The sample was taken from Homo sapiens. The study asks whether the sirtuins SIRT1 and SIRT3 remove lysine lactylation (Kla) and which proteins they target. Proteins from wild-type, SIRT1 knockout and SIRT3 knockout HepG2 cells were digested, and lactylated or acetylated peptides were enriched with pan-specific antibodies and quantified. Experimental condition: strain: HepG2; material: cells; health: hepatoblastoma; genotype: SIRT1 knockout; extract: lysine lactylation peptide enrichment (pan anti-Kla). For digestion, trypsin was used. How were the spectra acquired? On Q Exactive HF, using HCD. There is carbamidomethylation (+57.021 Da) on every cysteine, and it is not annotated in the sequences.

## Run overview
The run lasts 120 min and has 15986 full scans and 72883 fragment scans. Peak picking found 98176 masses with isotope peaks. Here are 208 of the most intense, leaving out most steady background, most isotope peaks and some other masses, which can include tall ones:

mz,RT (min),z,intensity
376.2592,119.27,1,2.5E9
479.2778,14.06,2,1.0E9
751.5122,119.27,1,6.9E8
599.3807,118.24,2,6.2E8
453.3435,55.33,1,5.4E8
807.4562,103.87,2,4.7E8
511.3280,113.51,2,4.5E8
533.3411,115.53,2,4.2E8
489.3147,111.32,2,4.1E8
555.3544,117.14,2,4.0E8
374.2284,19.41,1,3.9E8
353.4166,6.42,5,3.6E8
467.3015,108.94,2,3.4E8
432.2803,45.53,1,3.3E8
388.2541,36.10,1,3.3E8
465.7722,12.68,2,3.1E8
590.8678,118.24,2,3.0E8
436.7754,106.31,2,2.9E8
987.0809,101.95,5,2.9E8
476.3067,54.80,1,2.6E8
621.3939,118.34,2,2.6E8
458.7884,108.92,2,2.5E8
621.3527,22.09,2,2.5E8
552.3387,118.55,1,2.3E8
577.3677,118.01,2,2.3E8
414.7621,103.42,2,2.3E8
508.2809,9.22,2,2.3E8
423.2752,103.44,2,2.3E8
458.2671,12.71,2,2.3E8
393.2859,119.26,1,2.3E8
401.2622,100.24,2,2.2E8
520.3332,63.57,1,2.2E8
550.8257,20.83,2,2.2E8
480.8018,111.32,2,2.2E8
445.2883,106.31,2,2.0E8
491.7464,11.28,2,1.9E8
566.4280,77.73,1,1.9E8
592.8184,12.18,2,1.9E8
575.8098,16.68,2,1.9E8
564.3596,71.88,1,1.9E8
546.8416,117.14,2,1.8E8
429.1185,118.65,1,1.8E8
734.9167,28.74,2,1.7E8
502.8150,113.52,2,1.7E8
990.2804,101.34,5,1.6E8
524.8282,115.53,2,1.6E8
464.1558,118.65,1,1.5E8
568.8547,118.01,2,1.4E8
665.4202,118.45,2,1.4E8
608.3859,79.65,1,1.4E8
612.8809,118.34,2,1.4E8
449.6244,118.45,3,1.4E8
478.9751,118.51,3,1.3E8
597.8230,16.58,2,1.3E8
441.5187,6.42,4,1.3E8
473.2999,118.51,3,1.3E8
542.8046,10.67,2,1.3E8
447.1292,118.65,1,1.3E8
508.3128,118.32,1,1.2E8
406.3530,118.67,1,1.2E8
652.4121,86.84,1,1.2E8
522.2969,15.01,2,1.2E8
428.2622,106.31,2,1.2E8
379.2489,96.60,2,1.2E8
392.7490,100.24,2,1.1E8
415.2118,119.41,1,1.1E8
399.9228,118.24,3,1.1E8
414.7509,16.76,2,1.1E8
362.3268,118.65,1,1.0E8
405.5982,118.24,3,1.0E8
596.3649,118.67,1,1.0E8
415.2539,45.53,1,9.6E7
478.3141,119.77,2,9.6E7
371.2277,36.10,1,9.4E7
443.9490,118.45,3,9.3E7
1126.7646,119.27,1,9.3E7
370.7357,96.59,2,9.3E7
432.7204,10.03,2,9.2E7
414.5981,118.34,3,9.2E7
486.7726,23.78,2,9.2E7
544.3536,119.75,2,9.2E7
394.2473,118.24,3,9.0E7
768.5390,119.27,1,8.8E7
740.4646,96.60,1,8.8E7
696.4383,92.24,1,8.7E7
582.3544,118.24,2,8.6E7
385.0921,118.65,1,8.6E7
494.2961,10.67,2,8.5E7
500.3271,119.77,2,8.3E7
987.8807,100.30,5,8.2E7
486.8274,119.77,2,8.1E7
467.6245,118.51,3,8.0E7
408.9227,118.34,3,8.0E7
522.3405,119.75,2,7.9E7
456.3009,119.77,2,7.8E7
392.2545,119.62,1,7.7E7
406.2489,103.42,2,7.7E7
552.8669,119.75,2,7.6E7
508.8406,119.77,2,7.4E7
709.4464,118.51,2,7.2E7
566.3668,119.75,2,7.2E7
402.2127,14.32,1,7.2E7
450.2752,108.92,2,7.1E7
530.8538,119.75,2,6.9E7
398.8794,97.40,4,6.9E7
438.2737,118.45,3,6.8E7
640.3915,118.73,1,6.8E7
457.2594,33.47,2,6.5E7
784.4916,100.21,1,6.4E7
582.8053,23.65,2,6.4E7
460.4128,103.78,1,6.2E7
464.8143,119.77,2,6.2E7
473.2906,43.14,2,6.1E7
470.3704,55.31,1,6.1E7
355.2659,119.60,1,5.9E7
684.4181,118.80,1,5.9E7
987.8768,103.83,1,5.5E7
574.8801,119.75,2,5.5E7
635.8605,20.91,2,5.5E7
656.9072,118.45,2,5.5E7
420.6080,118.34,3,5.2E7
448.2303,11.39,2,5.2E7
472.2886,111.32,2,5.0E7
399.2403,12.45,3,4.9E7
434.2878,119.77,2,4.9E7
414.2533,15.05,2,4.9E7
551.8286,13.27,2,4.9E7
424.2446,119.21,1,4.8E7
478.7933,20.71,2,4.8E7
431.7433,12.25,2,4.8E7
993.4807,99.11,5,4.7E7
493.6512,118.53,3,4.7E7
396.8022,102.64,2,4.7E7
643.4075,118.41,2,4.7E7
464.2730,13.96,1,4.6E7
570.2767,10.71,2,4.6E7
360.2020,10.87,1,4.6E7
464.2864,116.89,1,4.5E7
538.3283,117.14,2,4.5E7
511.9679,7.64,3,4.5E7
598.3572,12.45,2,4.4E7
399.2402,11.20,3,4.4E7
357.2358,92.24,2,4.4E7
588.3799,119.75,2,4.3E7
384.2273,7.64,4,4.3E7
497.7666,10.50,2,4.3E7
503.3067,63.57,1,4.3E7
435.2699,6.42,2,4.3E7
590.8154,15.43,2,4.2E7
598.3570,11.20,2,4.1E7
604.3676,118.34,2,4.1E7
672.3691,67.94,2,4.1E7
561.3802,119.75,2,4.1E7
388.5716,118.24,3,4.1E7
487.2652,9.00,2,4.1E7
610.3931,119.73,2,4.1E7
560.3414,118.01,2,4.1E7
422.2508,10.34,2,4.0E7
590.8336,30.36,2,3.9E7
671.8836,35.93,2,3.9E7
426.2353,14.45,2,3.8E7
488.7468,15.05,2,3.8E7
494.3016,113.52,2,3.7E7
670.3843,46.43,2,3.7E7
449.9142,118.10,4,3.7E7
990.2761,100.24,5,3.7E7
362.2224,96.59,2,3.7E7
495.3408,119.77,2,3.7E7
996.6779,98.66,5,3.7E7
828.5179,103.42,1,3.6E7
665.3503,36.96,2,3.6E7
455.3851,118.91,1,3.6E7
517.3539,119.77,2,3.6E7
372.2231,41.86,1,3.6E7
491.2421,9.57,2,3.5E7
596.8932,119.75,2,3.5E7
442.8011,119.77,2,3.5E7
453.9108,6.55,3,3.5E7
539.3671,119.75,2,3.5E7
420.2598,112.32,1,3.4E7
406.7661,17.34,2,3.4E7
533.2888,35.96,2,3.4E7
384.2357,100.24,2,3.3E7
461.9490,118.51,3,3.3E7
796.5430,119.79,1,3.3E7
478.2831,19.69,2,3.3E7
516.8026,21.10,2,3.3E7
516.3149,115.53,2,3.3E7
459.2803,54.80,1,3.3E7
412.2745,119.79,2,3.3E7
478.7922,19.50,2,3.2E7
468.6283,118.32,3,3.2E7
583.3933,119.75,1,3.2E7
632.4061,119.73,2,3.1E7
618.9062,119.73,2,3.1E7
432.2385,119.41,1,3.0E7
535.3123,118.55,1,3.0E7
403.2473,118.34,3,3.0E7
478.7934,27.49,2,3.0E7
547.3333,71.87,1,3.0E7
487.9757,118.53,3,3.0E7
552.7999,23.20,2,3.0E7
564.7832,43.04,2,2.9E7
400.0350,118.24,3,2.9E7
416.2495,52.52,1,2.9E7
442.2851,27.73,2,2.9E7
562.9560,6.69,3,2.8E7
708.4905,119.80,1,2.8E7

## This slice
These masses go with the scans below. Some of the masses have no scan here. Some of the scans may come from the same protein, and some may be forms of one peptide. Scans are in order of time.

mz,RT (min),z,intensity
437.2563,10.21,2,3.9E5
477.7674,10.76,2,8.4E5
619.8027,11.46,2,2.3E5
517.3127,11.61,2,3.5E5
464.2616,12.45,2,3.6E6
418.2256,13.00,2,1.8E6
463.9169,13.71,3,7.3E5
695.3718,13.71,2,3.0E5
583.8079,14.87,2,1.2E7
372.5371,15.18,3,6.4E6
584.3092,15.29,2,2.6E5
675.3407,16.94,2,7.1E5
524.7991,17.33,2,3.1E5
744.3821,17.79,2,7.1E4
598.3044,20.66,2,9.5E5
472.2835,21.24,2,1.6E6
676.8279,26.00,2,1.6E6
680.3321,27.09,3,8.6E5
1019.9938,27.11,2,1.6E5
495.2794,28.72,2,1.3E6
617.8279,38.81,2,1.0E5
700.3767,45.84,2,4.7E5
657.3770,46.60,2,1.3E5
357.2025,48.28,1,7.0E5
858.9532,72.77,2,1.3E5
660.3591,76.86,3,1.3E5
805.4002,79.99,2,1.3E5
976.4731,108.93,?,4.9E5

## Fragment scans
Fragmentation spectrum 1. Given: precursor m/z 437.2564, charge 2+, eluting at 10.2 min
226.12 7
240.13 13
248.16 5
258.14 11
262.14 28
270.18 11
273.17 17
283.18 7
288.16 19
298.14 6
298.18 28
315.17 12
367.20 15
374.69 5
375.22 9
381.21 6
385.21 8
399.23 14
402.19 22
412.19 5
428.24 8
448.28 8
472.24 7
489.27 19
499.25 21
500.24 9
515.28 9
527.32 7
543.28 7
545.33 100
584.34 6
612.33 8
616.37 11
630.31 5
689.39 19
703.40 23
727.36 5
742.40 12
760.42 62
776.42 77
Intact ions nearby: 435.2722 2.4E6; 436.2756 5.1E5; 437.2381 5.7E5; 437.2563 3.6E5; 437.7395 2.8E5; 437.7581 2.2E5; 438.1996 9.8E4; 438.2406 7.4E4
Peptide: LGSAPK[Lactyl]TK, 90%
Matched peaks: y2 248.16, y3 448.28, y4 545.33, y4^2+ 273.17, y5 616.37, y6 703.40, y7 760.42, b3 258.14, y4-H2O 527.32, y7-H2O 742.40, b3-H2O 240.13, int. PK[Lactyl]-CO 270.18, int. PK[Lactyl] 298.18, int. PK[Lactyl]T-H2O 381.21, int. PK[Lactyl]T 399.23

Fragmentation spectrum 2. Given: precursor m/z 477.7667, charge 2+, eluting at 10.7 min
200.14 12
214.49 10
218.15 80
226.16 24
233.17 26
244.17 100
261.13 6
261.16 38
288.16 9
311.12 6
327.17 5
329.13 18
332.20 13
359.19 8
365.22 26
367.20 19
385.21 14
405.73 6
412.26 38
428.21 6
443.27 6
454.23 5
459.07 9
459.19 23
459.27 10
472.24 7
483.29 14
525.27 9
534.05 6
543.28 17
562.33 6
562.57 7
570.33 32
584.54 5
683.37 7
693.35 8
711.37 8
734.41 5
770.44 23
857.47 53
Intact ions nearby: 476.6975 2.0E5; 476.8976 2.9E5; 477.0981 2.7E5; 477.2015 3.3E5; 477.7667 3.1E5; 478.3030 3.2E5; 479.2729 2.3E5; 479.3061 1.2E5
Peptide: PSK[Lactyl]SAPAPK, 90%
Matched peaks: y2 244.17, y4 412.26, y5 483.29, y6 570.33, y7 770.44, y8 857.47, b3 385.21, b4 472.24, b5 543.28, b7 711.37, y2-H2O 226.16, b3-H2O 367.20, b4-H2O 454.23, b5-H2O 525.27, b7-H2O 693.35, a7 683.37, int. SK[Lactyl] 288.16, int. SAPA 327.17, int. K[Lactyl]SA 359.19

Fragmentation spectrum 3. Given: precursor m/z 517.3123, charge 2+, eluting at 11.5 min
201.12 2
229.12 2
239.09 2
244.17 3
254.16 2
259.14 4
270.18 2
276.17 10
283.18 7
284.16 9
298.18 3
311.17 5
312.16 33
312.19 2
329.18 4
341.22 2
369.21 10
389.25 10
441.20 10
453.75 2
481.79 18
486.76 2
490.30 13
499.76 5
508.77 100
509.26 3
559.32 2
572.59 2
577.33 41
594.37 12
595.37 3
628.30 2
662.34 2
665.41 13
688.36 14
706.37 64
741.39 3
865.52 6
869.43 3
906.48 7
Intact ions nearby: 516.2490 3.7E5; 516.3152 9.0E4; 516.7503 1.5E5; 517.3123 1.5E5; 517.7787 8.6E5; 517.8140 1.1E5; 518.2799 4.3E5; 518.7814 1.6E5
Peptide: APK[Lactyl]APRPPK, 40%
Matched peaks: y2 244.17, y3 341.22, y5 594.37, y6 665.41, y7 865.52, y8^2+ 481.79, b3 369.21

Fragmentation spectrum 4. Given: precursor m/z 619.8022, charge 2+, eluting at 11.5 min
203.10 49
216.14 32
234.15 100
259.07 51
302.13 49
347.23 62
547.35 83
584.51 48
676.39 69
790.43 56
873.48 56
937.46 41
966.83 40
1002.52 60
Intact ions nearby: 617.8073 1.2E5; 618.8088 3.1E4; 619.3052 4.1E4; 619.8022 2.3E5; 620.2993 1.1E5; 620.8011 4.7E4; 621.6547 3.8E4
Peptide: TAEM[Oxidation]NEK[Lactyl]LSK, 75%
Matched peaks: y2 234.15, y3 347.23, y4 547.35, y5 676.39, y6 790.43, y7 937.46, b3 302.13, y2-H2O 216.14, y8-CH4SO 1002.52

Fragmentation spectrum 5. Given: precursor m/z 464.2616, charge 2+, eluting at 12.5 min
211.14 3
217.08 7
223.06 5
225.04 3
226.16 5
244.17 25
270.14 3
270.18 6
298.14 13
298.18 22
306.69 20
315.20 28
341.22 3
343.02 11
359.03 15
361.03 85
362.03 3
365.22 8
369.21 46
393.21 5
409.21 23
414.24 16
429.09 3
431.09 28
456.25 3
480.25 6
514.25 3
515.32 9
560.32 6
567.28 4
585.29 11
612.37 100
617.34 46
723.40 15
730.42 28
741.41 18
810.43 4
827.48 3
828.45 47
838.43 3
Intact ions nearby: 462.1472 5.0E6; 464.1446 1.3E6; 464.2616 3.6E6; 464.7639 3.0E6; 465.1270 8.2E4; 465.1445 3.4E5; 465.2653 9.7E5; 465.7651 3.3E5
Peptide: VSEPK[Lactyl]APK, 75%
Matched peaks: y2 244.17, y3 315.20, y4 515.32, y5 612.37, y5^2+ 306.69, y6 741.41, y7 828.45, y2-H2O 226.16, y3-NH3 298.18, y6-H2O 723.40, y7-H2O 810.43, b3-H2O 298.14, int. SE 217.08, int. PK[Lactyl]A 369.21, int. SEPK[Lactyl] 514.25

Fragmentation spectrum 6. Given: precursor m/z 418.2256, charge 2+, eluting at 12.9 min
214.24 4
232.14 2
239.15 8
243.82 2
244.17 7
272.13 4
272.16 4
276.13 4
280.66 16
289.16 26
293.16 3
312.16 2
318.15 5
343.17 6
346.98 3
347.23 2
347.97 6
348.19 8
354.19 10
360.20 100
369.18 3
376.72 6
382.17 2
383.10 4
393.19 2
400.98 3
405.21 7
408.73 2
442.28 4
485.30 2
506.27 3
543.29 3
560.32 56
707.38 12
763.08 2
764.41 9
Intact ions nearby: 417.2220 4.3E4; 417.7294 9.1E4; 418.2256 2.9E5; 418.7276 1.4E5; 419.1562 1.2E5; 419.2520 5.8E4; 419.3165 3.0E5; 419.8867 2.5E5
Peptide: AGFK[Lactyl]AGGR, 90%
Matched peaks: y2 232.14, y3 289.16, y4 360.20, y5 560.32, y5^2+ 280.66, y6 707.38, y6^2+ 354.19, y7 764.41, b3 276.13, y3-NH3 272.13, y4-NH3 343.17, y5-NH3 543.29, int. K[Lactyl]A-CO 244.17, int. K[Lactyl]A 272.16, int. FK[Lactyl] 348.19, int. GFK[Lactyl] 405.21

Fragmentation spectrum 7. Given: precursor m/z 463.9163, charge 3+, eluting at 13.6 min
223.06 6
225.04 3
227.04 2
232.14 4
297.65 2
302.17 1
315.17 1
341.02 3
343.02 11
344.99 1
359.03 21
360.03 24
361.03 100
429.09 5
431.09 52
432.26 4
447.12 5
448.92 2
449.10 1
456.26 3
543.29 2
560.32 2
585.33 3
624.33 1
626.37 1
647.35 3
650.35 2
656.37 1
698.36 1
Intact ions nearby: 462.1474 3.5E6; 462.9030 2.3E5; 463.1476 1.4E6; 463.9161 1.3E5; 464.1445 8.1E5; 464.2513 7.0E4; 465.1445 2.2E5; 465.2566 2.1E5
Peptide: KDIVEASSQK[Lactyl]GR, 40%
Matched peaks: y2 232.14, y3 432.26, y4 560.32, y5 647.35, b5 585.33, b6 656.37, y4-NH3 543.29, y5-H2O^2+ 315.17

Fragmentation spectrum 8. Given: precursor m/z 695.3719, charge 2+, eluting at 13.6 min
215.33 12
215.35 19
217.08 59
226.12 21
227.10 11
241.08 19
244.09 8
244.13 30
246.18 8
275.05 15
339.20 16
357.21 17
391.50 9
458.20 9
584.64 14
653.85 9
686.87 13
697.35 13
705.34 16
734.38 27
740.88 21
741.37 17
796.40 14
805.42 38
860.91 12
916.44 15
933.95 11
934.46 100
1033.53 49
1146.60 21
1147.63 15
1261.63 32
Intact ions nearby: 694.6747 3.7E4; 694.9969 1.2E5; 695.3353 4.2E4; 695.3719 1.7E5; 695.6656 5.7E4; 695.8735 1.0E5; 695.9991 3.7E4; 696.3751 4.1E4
Peptide: KDIVEASSQK[Lactyl]GR, 85%
Matched peaks: y6 734.38, y7 805.42, y8 934.46, y9 1033.53, y10 1146.60, y11 1261.63, b2 244.13, b3 357.21, y8-H2O 916.44, b2-H2O 226.12, b2-NH3 227.10, b3-H2O 339.20, prec-NH3^2+ 686.87

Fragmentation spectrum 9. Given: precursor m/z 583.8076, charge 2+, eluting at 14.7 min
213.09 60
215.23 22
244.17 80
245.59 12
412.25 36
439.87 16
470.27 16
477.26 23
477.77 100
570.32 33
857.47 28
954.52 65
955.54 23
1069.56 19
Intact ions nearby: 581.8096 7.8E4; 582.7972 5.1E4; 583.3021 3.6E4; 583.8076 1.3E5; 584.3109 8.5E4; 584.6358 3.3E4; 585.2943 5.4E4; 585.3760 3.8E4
Compared with scan 2, this peptide measures about 212.08 Da heavier. Recurring here: scan 2's y2, y4, y6 and y8.
Peptide: PDPSK[Lactyl]SAPAPK, 75%
Matched peaks: y2 244.17, y4 412.25, y6 570.32, y8 857.47, y9 954.52, y9^2+ 477.77, y10 1069.56, b2 213.09

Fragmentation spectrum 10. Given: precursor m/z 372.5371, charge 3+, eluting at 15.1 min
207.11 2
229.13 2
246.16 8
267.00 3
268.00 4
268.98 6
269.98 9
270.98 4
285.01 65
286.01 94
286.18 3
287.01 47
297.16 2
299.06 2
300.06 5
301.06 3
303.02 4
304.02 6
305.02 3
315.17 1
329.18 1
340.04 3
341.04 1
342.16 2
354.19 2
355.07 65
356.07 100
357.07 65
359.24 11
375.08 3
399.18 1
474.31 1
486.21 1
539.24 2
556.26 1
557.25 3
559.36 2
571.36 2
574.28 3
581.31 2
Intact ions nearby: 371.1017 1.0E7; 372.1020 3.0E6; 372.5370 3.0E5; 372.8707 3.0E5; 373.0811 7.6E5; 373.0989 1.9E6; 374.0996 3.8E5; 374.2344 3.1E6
Peptide: FGHGSAK[Lactyl]LAR, 40%
Matched peaks: y2 246.16, y3 359.24, y4 559.36, b3 342.16, b4 399.18, b5 486.21, b6 557.25, y2-NH3 229.13, b6-H2O 539.24

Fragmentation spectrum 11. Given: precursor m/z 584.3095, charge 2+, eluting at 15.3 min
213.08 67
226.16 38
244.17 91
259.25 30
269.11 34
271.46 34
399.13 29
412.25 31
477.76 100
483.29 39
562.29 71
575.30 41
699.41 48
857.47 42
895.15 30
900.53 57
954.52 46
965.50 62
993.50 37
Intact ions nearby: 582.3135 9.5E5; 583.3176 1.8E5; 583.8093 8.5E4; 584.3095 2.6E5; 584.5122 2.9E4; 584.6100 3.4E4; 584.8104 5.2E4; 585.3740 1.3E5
Peptide: PDPSK[Lactyl]SAPAPK selected as M+1, 90%
Matched peaks: y2 244.17, y4 412.25, y5 483.29, y8 857.47, y9 954.52, y9^2+ 477.76, b2 213.08, y2-H2O 226.16, prec-NH3^2+ 575.30

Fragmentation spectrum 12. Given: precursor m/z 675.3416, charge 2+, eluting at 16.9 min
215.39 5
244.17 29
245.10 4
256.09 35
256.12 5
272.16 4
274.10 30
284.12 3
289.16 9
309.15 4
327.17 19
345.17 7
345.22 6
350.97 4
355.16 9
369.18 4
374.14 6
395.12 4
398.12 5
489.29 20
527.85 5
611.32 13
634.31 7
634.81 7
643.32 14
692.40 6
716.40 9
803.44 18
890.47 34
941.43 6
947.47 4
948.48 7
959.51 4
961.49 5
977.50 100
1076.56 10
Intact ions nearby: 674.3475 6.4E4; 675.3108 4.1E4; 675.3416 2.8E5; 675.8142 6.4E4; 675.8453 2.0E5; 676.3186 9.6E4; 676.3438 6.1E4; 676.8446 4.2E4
Peptide: ADSVSSSNIK[Lactyl]NR, 90%
Matched peaks: y2 289.16, y5 716.40, y6 803.44, y7 890.47, y8 977.50, y9 1076.56, b3 274.10, b3-H2O 256.09, b4-H2O 355.16

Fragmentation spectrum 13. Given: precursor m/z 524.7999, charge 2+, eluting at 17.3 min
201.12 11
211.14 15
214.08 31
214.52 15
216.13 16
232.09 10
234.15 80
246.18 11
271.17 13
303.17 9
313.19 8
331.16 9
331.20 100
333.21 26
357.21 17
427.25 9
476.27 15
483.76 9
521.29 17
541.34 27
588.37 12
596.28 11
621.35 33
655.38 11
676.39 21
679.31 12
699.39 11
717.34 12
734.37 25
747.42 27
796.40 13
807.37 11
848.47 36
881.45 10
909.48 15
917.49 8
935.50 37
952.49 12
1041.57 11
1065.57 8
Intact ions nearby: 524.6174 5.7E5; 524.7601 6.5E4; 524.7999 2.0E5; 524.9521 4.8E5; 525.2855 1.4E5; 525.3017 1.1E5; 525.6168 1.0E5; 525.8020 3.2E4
Peptide: ISTAK[Lactyl]TEVK, 90%
Matched peaks: y2 246.18, y4 476.27, y5 676.39, y6 747.42, y7 848.47, y8 935.50, b2 201.12, y3-H2O 357.21, y8-H2O 917.49

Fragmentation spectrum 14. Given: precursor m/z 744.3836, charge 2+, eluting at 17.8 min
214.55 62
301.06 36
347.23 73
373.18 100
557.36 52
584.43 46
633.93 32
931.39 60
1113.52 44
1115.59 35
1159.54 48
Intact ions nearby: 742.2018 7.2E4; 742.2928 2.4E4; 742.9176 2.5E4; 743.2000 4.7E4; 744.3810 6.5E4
Peptide: RTDPECTAPIK[Lactyl]K, 35%
Matched peaks: y2 347.23, y4 557.36, y9 1115.59, b3 373.18, b8 931.39

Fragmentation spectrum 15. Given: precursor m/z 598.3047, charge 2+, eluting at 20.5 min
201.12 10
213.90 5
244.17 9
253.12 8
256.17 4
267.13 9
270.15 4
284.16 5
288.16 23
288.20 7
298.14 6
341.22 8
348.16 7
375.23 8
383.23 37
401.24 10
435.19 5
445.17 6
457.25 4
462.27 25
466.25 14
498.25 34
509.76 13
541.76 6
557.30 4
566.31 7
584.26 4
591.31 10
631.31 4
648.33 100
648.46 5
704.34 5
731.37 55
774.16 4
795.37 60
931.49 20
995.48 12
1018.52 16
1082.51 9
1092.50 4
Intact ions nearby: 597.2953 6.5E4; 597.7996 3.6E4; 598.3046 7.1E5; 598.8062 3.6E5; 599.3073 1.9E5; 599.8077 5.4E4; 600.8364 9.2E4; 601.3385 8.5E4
Peptide: LSK[Lactyl]M[Oxidation]GESSLR, 75%
Matched peaks: y2 288.20, y3 375.23, y4 462.27, y5 591.31, y6 648.33, y7 795.37, y8 995.48, y8^2+ 498.25, y9 1082.51, y9^2+ 541.76, b2 201.12, b3 401.24, y6-NH3 631.31, y7-CH4SO 731.37, y8-CH4SO 931.49, y8-CH4SO^2+ 466.25, y9-CH4SO 1018.52, y9-CH4SO^2+ 509.76, b3-H2O 383.23, prec-CH4SO^2+ 566.31, int. SK[Lactyl]-H2O 270.15, int. SK[Lactyl] 288.16, int. K[Lactyl]M[Oxidation] 348.16, int. SK[Lactyl]M[Oxidation] 435.19

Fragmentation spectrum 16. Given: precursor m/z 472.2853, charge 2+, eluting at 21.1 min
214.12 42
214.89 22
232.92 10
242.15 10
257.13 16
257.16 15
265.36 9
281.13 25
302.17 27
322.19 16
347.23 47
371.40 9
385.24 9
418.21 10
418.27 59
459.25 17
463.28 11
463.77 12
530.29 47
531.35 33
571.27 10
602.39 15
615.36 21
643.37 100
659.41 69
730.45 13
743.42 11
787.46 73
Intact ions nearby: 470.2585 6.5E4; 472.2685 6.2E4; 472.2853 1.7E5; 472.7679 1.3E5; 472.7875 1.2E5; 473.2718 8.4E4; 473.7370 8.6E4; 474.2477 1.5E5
Peptide: GVGAGAIAK[Lactyl]K, 80% or GVGAGAIAKK[Lactyl], 10%
Matched peaks, taking the likeliest candidate: y2 347.23, y3 418.27, y4 531.35, y5 602.39, y6 659.41, y7 730.45, y8 787.46, b3 214.12, prec-H2O^2+ 463.28, prec-NH3^2+ 463.77, int. GAI 242.15, int. GAGA 257.13

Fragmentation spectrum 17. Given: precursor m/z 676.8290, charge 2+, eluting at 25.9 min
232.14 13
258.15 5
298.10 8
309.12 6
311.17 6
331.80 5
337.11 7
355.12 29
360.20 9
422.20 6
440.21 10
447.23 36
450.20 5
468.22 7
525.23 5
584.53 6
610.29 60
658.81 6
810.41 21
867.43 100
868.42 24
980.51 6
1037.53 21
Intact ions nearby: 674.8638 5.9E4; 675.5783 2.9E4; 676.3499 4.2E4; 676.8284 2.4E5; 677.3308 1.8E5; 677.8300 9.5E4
Peptide: EGEGLGK[Lactyl]YSQGR, 90%
Matched peaks: y2 232.14, y3 360.20, y4 447.23, y5 610.29, y6 810.41, y7 867.43, y8 980.51, y9 1037.53, b3-H2O 298.10, b4-H2O 355.12, b5-H2O 468.22, b6-H2O 525.23, int. GK[Lactyl] 258.15

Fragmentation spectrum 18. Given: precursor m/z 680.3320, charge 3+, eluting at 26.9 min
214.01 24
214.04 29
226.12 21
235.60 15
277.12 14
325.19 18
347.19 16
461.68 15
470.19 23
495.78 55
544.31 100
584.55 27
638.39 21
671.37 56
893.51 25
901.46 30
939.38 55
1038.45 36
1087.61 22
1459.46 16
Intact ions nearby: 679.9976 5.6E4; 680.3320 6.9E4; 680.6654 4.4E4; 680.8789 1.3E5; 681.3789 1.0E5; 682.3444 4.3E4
Peptide: K[Lactyl]GHEENGDVVTEPQVAEK selected as M+1, 40%
Matched peaks: y3 347.19, y6 671.37, y8 901.46, b8 939.38, b8^2+ 470.19, b9 1038.45, b8-NH3^2+ 461.68, int. PQV 325.19

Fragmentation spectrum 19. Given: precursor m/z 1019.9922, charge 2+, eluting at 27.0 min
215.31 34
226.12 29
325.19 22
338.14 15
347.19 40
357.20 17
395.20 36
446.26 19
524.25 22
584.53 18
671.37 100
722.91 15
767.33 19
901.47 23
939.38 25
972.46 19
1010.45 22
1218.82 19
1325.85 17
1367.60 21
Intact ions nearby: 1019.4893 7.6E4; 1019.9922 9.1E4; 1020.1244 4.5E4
Peptide: K[Lactyl]GHEENGDVVTEPQVAEK selected as M+1, 40%
Matched peaks: y3 347.19, y4 446.26, y6 671.37, y8 901.47, b3 395.20, b4 524.25, b6 767.33, b8 939.38, b12 1367.60, int. PQ 226.12, int. PQV 325.19

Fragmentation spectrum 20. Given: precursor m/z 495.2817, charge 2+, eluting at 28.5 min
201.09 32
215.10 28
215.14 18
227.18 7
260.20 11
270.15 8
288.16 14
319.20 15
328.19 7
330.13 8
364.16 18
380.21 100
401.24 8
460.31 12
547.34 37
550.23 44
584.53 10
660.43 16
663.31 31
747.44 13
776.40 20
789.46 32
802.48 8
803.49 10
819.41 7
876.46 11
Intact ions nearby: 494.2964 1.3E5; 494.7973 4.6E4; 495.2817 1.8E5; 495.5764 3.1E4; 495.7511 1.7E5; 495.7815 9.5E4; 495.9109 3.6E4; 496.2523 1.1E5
Peptide: AEEISK[Lactyl]LK, 90%
Matched peaks: y2 260.20, y3 460.31, y4 547.34, y5 660.43, b2 201.09, b3 330.13, int. ISK[Lactyl] 401.24

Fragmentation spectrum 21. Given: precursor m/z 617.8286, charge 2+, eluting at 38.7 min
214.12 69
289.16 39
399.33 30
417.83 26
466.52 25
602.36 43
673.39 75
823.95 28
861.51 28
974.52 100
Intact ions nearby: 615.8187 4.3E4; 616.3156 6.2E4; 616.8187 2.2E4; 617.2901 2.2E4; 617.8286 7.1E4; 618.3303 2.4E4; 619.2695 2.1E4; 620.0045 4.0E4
Peptide: LM[Oxidation]DSVALK[Lactyl]GGR, 40%
Matched peaks: y3 289.16, y5 602.36, y6 673.39, y9 974.52

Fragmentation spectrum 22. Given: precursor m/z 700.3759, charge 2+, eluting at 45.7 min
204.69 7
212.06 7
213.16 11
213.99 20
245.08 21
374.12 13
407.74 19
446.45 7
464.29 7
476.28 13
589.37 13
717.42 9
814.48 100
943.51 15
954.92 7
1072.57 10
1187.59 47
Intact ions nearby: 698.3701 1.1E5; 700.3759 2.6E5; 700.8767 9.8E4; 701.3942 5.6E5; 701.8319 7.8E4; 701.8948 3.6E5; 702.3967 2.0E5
Peptide: LVDEEPQLTK[Lactyl]R, 75%
Matched peaks: y3 476.28, y4 589.37, y5 717.42, y6 814.48, y6^2+ 407.74, y7 943.51, y8 1072.57, y9 1187.59, b2 213.16, int. DE 245.08, int. DEE 374.12

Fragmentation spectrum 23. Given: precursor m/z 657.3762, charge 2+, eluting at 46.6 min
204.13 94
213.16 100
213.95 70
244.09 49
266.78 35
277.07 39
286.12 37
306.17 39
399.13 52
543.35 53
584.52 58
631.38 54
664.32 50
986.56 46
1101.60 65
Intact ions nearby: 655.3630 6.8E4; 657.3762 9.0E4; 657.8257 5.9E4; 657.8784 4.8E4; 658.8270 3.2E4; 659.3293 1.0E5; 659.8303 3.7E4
Peptide: LVDQNLNK[Lactyl]IGK, 40%
Matched peaks: y2 204.13, y5 631.38, y8 986.56, y9 1101.60, b2 213.16, int. DQ 244.09

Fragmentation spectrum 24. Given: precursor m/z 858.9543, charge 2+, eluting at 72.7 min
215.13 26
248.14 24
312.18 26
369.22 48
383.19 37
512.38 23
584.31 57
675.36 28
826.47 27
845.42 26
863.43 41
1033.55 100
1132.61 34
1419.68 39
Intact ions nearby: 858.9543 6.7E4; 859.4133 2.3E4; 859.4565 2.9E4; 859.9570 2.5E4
Peptide: ALIGDDVGLTSYK[Lactyl]HR, 40%
Matched peaks: y2 312.18, y4 675.36, y6 863.43, y8 1033.55, y9 1132.61, y12 1419.68, y6-H2O 845.42

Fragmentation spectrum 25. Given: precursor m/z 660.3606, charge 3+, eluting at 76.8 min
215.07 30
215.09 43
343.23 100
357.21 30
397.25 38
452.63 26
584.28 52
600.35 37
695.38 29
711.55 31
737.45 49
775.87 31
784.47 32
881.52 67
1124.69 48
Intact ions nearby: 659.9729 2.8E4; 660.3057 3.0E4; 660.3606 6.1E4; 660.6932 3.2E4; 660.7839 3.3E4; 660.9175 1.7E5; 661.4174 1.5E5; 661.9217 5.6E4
Peptide: VVVEYHEELPALK[Lactyl]QPR, 40%
Matched peaks: y4 600.35, y5^2+ 357.21, y6 784.47, y7 881.52, y11^2+ 695.38

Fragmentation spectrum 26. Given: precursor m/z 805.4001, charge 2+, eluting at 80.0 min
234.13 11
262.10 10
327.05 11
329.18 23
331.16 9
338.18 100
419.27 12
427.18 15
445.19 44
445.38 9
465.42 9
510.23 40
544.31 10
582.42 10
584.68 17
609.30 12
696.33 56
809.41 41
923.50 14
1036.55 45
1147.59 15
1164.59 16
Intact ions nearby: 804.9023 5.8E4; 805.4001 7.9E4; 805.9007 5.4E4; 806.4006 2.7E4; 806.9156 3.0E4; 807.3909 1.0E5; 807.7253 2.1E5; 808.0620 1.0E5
Peptide: DEK[Lactyl]QNLLSVGDYR selected as M+1, 90%
Matched peaks: y2 338.18, y4 510.23, y5 609.30, y6 696.33, y7 809.41, y9 1036.55, y10 1164.59, b3 445.19, b3-H2O 427.18, int. K[Lactyl]Q 329.18

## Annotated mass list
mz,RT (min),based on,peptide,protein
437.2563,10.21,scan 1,LGSAPK[Lactyl]TK,NCBP3
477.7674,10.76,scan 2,PSK[Lactyl]SAPAPK,H2BC26 (or a close relative)
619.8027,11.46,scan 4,TAEM[Oxidation]NEK[Lactyl]LSK (uncertain),"SMARCA5, if the peptide is right"
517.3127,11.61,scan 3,APK[Lactyl]APRPPK (only a guess),"SMARCA5, if the peptide is right"
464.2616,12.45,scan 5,VSEPK[Lactyl]APK (uncertain),"SMARCA5, if the peptide is right"
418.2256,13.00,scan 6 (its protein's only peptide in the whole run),AGFK[Lactyl]AGGR,LRRC40 (rests on one peptide)
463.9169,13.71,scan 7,KDIVEASSQK[Lactyl]GR (only a guess),"CMTR1, if the peptide is right"
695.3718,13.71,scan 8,KDIVEASSQK[Lactyl]GR,CMTR1
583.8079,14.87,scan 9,PDPSK[Lactyl]SAPAPK (uncertain),"H2BC26, if the peptide is right"
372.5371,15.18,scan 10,FGHGSAK[Lactyl]LAR (only a guess),"ABCF2, if the peptide is right"
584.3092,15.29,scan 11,PDPSK[Lactyl]SAPAPK selected as M+1,H2BC26
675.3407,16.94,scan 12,ADSVSSSNIK[Lactyl]NR,NCBP3
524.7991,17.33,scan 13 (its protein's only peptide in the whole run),ISTAK[Lactyl]TEVK,KMT2E (rests on one peptide)
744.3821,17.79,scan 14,RTDPECTAPIK[Lactyl]K (only a guess),"CMTR1, if the peptide is right"
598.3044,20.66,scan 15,LSK[Lactyl]M[Oxidation]GESSLR (uncertain),"SMARCA5, if the peptide is right"
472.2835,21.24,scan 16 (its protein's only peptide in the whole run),GVGAGAIAK[Lactyl]K (site uncertain),SNF8 (rests on one peptide)
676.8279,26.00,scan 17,EGEGLGK[Lactyl]YSQGR,CMTR1
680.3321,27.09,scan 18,K[Lactyl]GHEENGDVVTEPQVAEK selected as M+1 (only a guess),"ABCF2, if the peptide is right"
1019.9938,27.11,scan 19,K[Lactyl]GHEENGDVVTEPQVAEK selected as M+1 (only a guess),"ABCF2, if the peptide is right"
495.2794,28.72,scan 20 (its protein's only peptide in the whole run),AEEISK[Lactyl]LK,ZEB2 (rests on one peptide)
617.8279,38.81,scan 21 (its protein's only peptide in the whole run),LM[Oxidation]DSVALK[Lactyl]GGR (only a guess),"CZIB, if the peptide is right (rests on one peptide)"
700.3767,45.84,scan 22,LVDEEPQLTK[Lactyl]R (uncertain),"ABCF2, if the peptide is right"
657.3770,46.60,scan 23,LVDQNLNK[Lactyl]IGK (only a guess),"SMARCA5, if the peptide is right"
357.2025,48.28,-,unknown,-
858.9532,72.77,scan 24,ALIGDDVGLTSYK[Lactyl]HR (only a guess),"NCBP3, if the peptide is right"
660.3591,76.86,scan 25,VVVEYHEELPALK[Lactyl]QPR (only a guess),"NCBP3, if the peptide is right"
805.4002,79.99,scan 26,DEK[Lactyl]QNLLSVGDYR selected as M+1,SMARCA5
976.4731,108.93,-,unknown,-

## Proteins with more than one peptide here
- Scans 1 and 12: 2 peptides of Nuclear cap-binding protein subunit 3 (NCBP3, Q53F19). These scans cover residues 442-453 and 549-556 of its 620 residues. Scans 24 and 25 may belong here too.
- Scans 2 and 11: 2 peptides of Histone H2B type 3-B (H2BC26, Q8N257). These scans cover residues 2-12 of its 126 residues. 1 of the peptides could also come from a close relative. Scan 9 may belong here too.
- Scans 8 and 17: 2 peptides of Cap-specific mRNA (nucleoside-2'-O-)-methyltransferase 1 (CMTR1, Q8N1G2). These scans cover residues 102-125 of its 835 residues. Scans 7 and 14 may belong here too.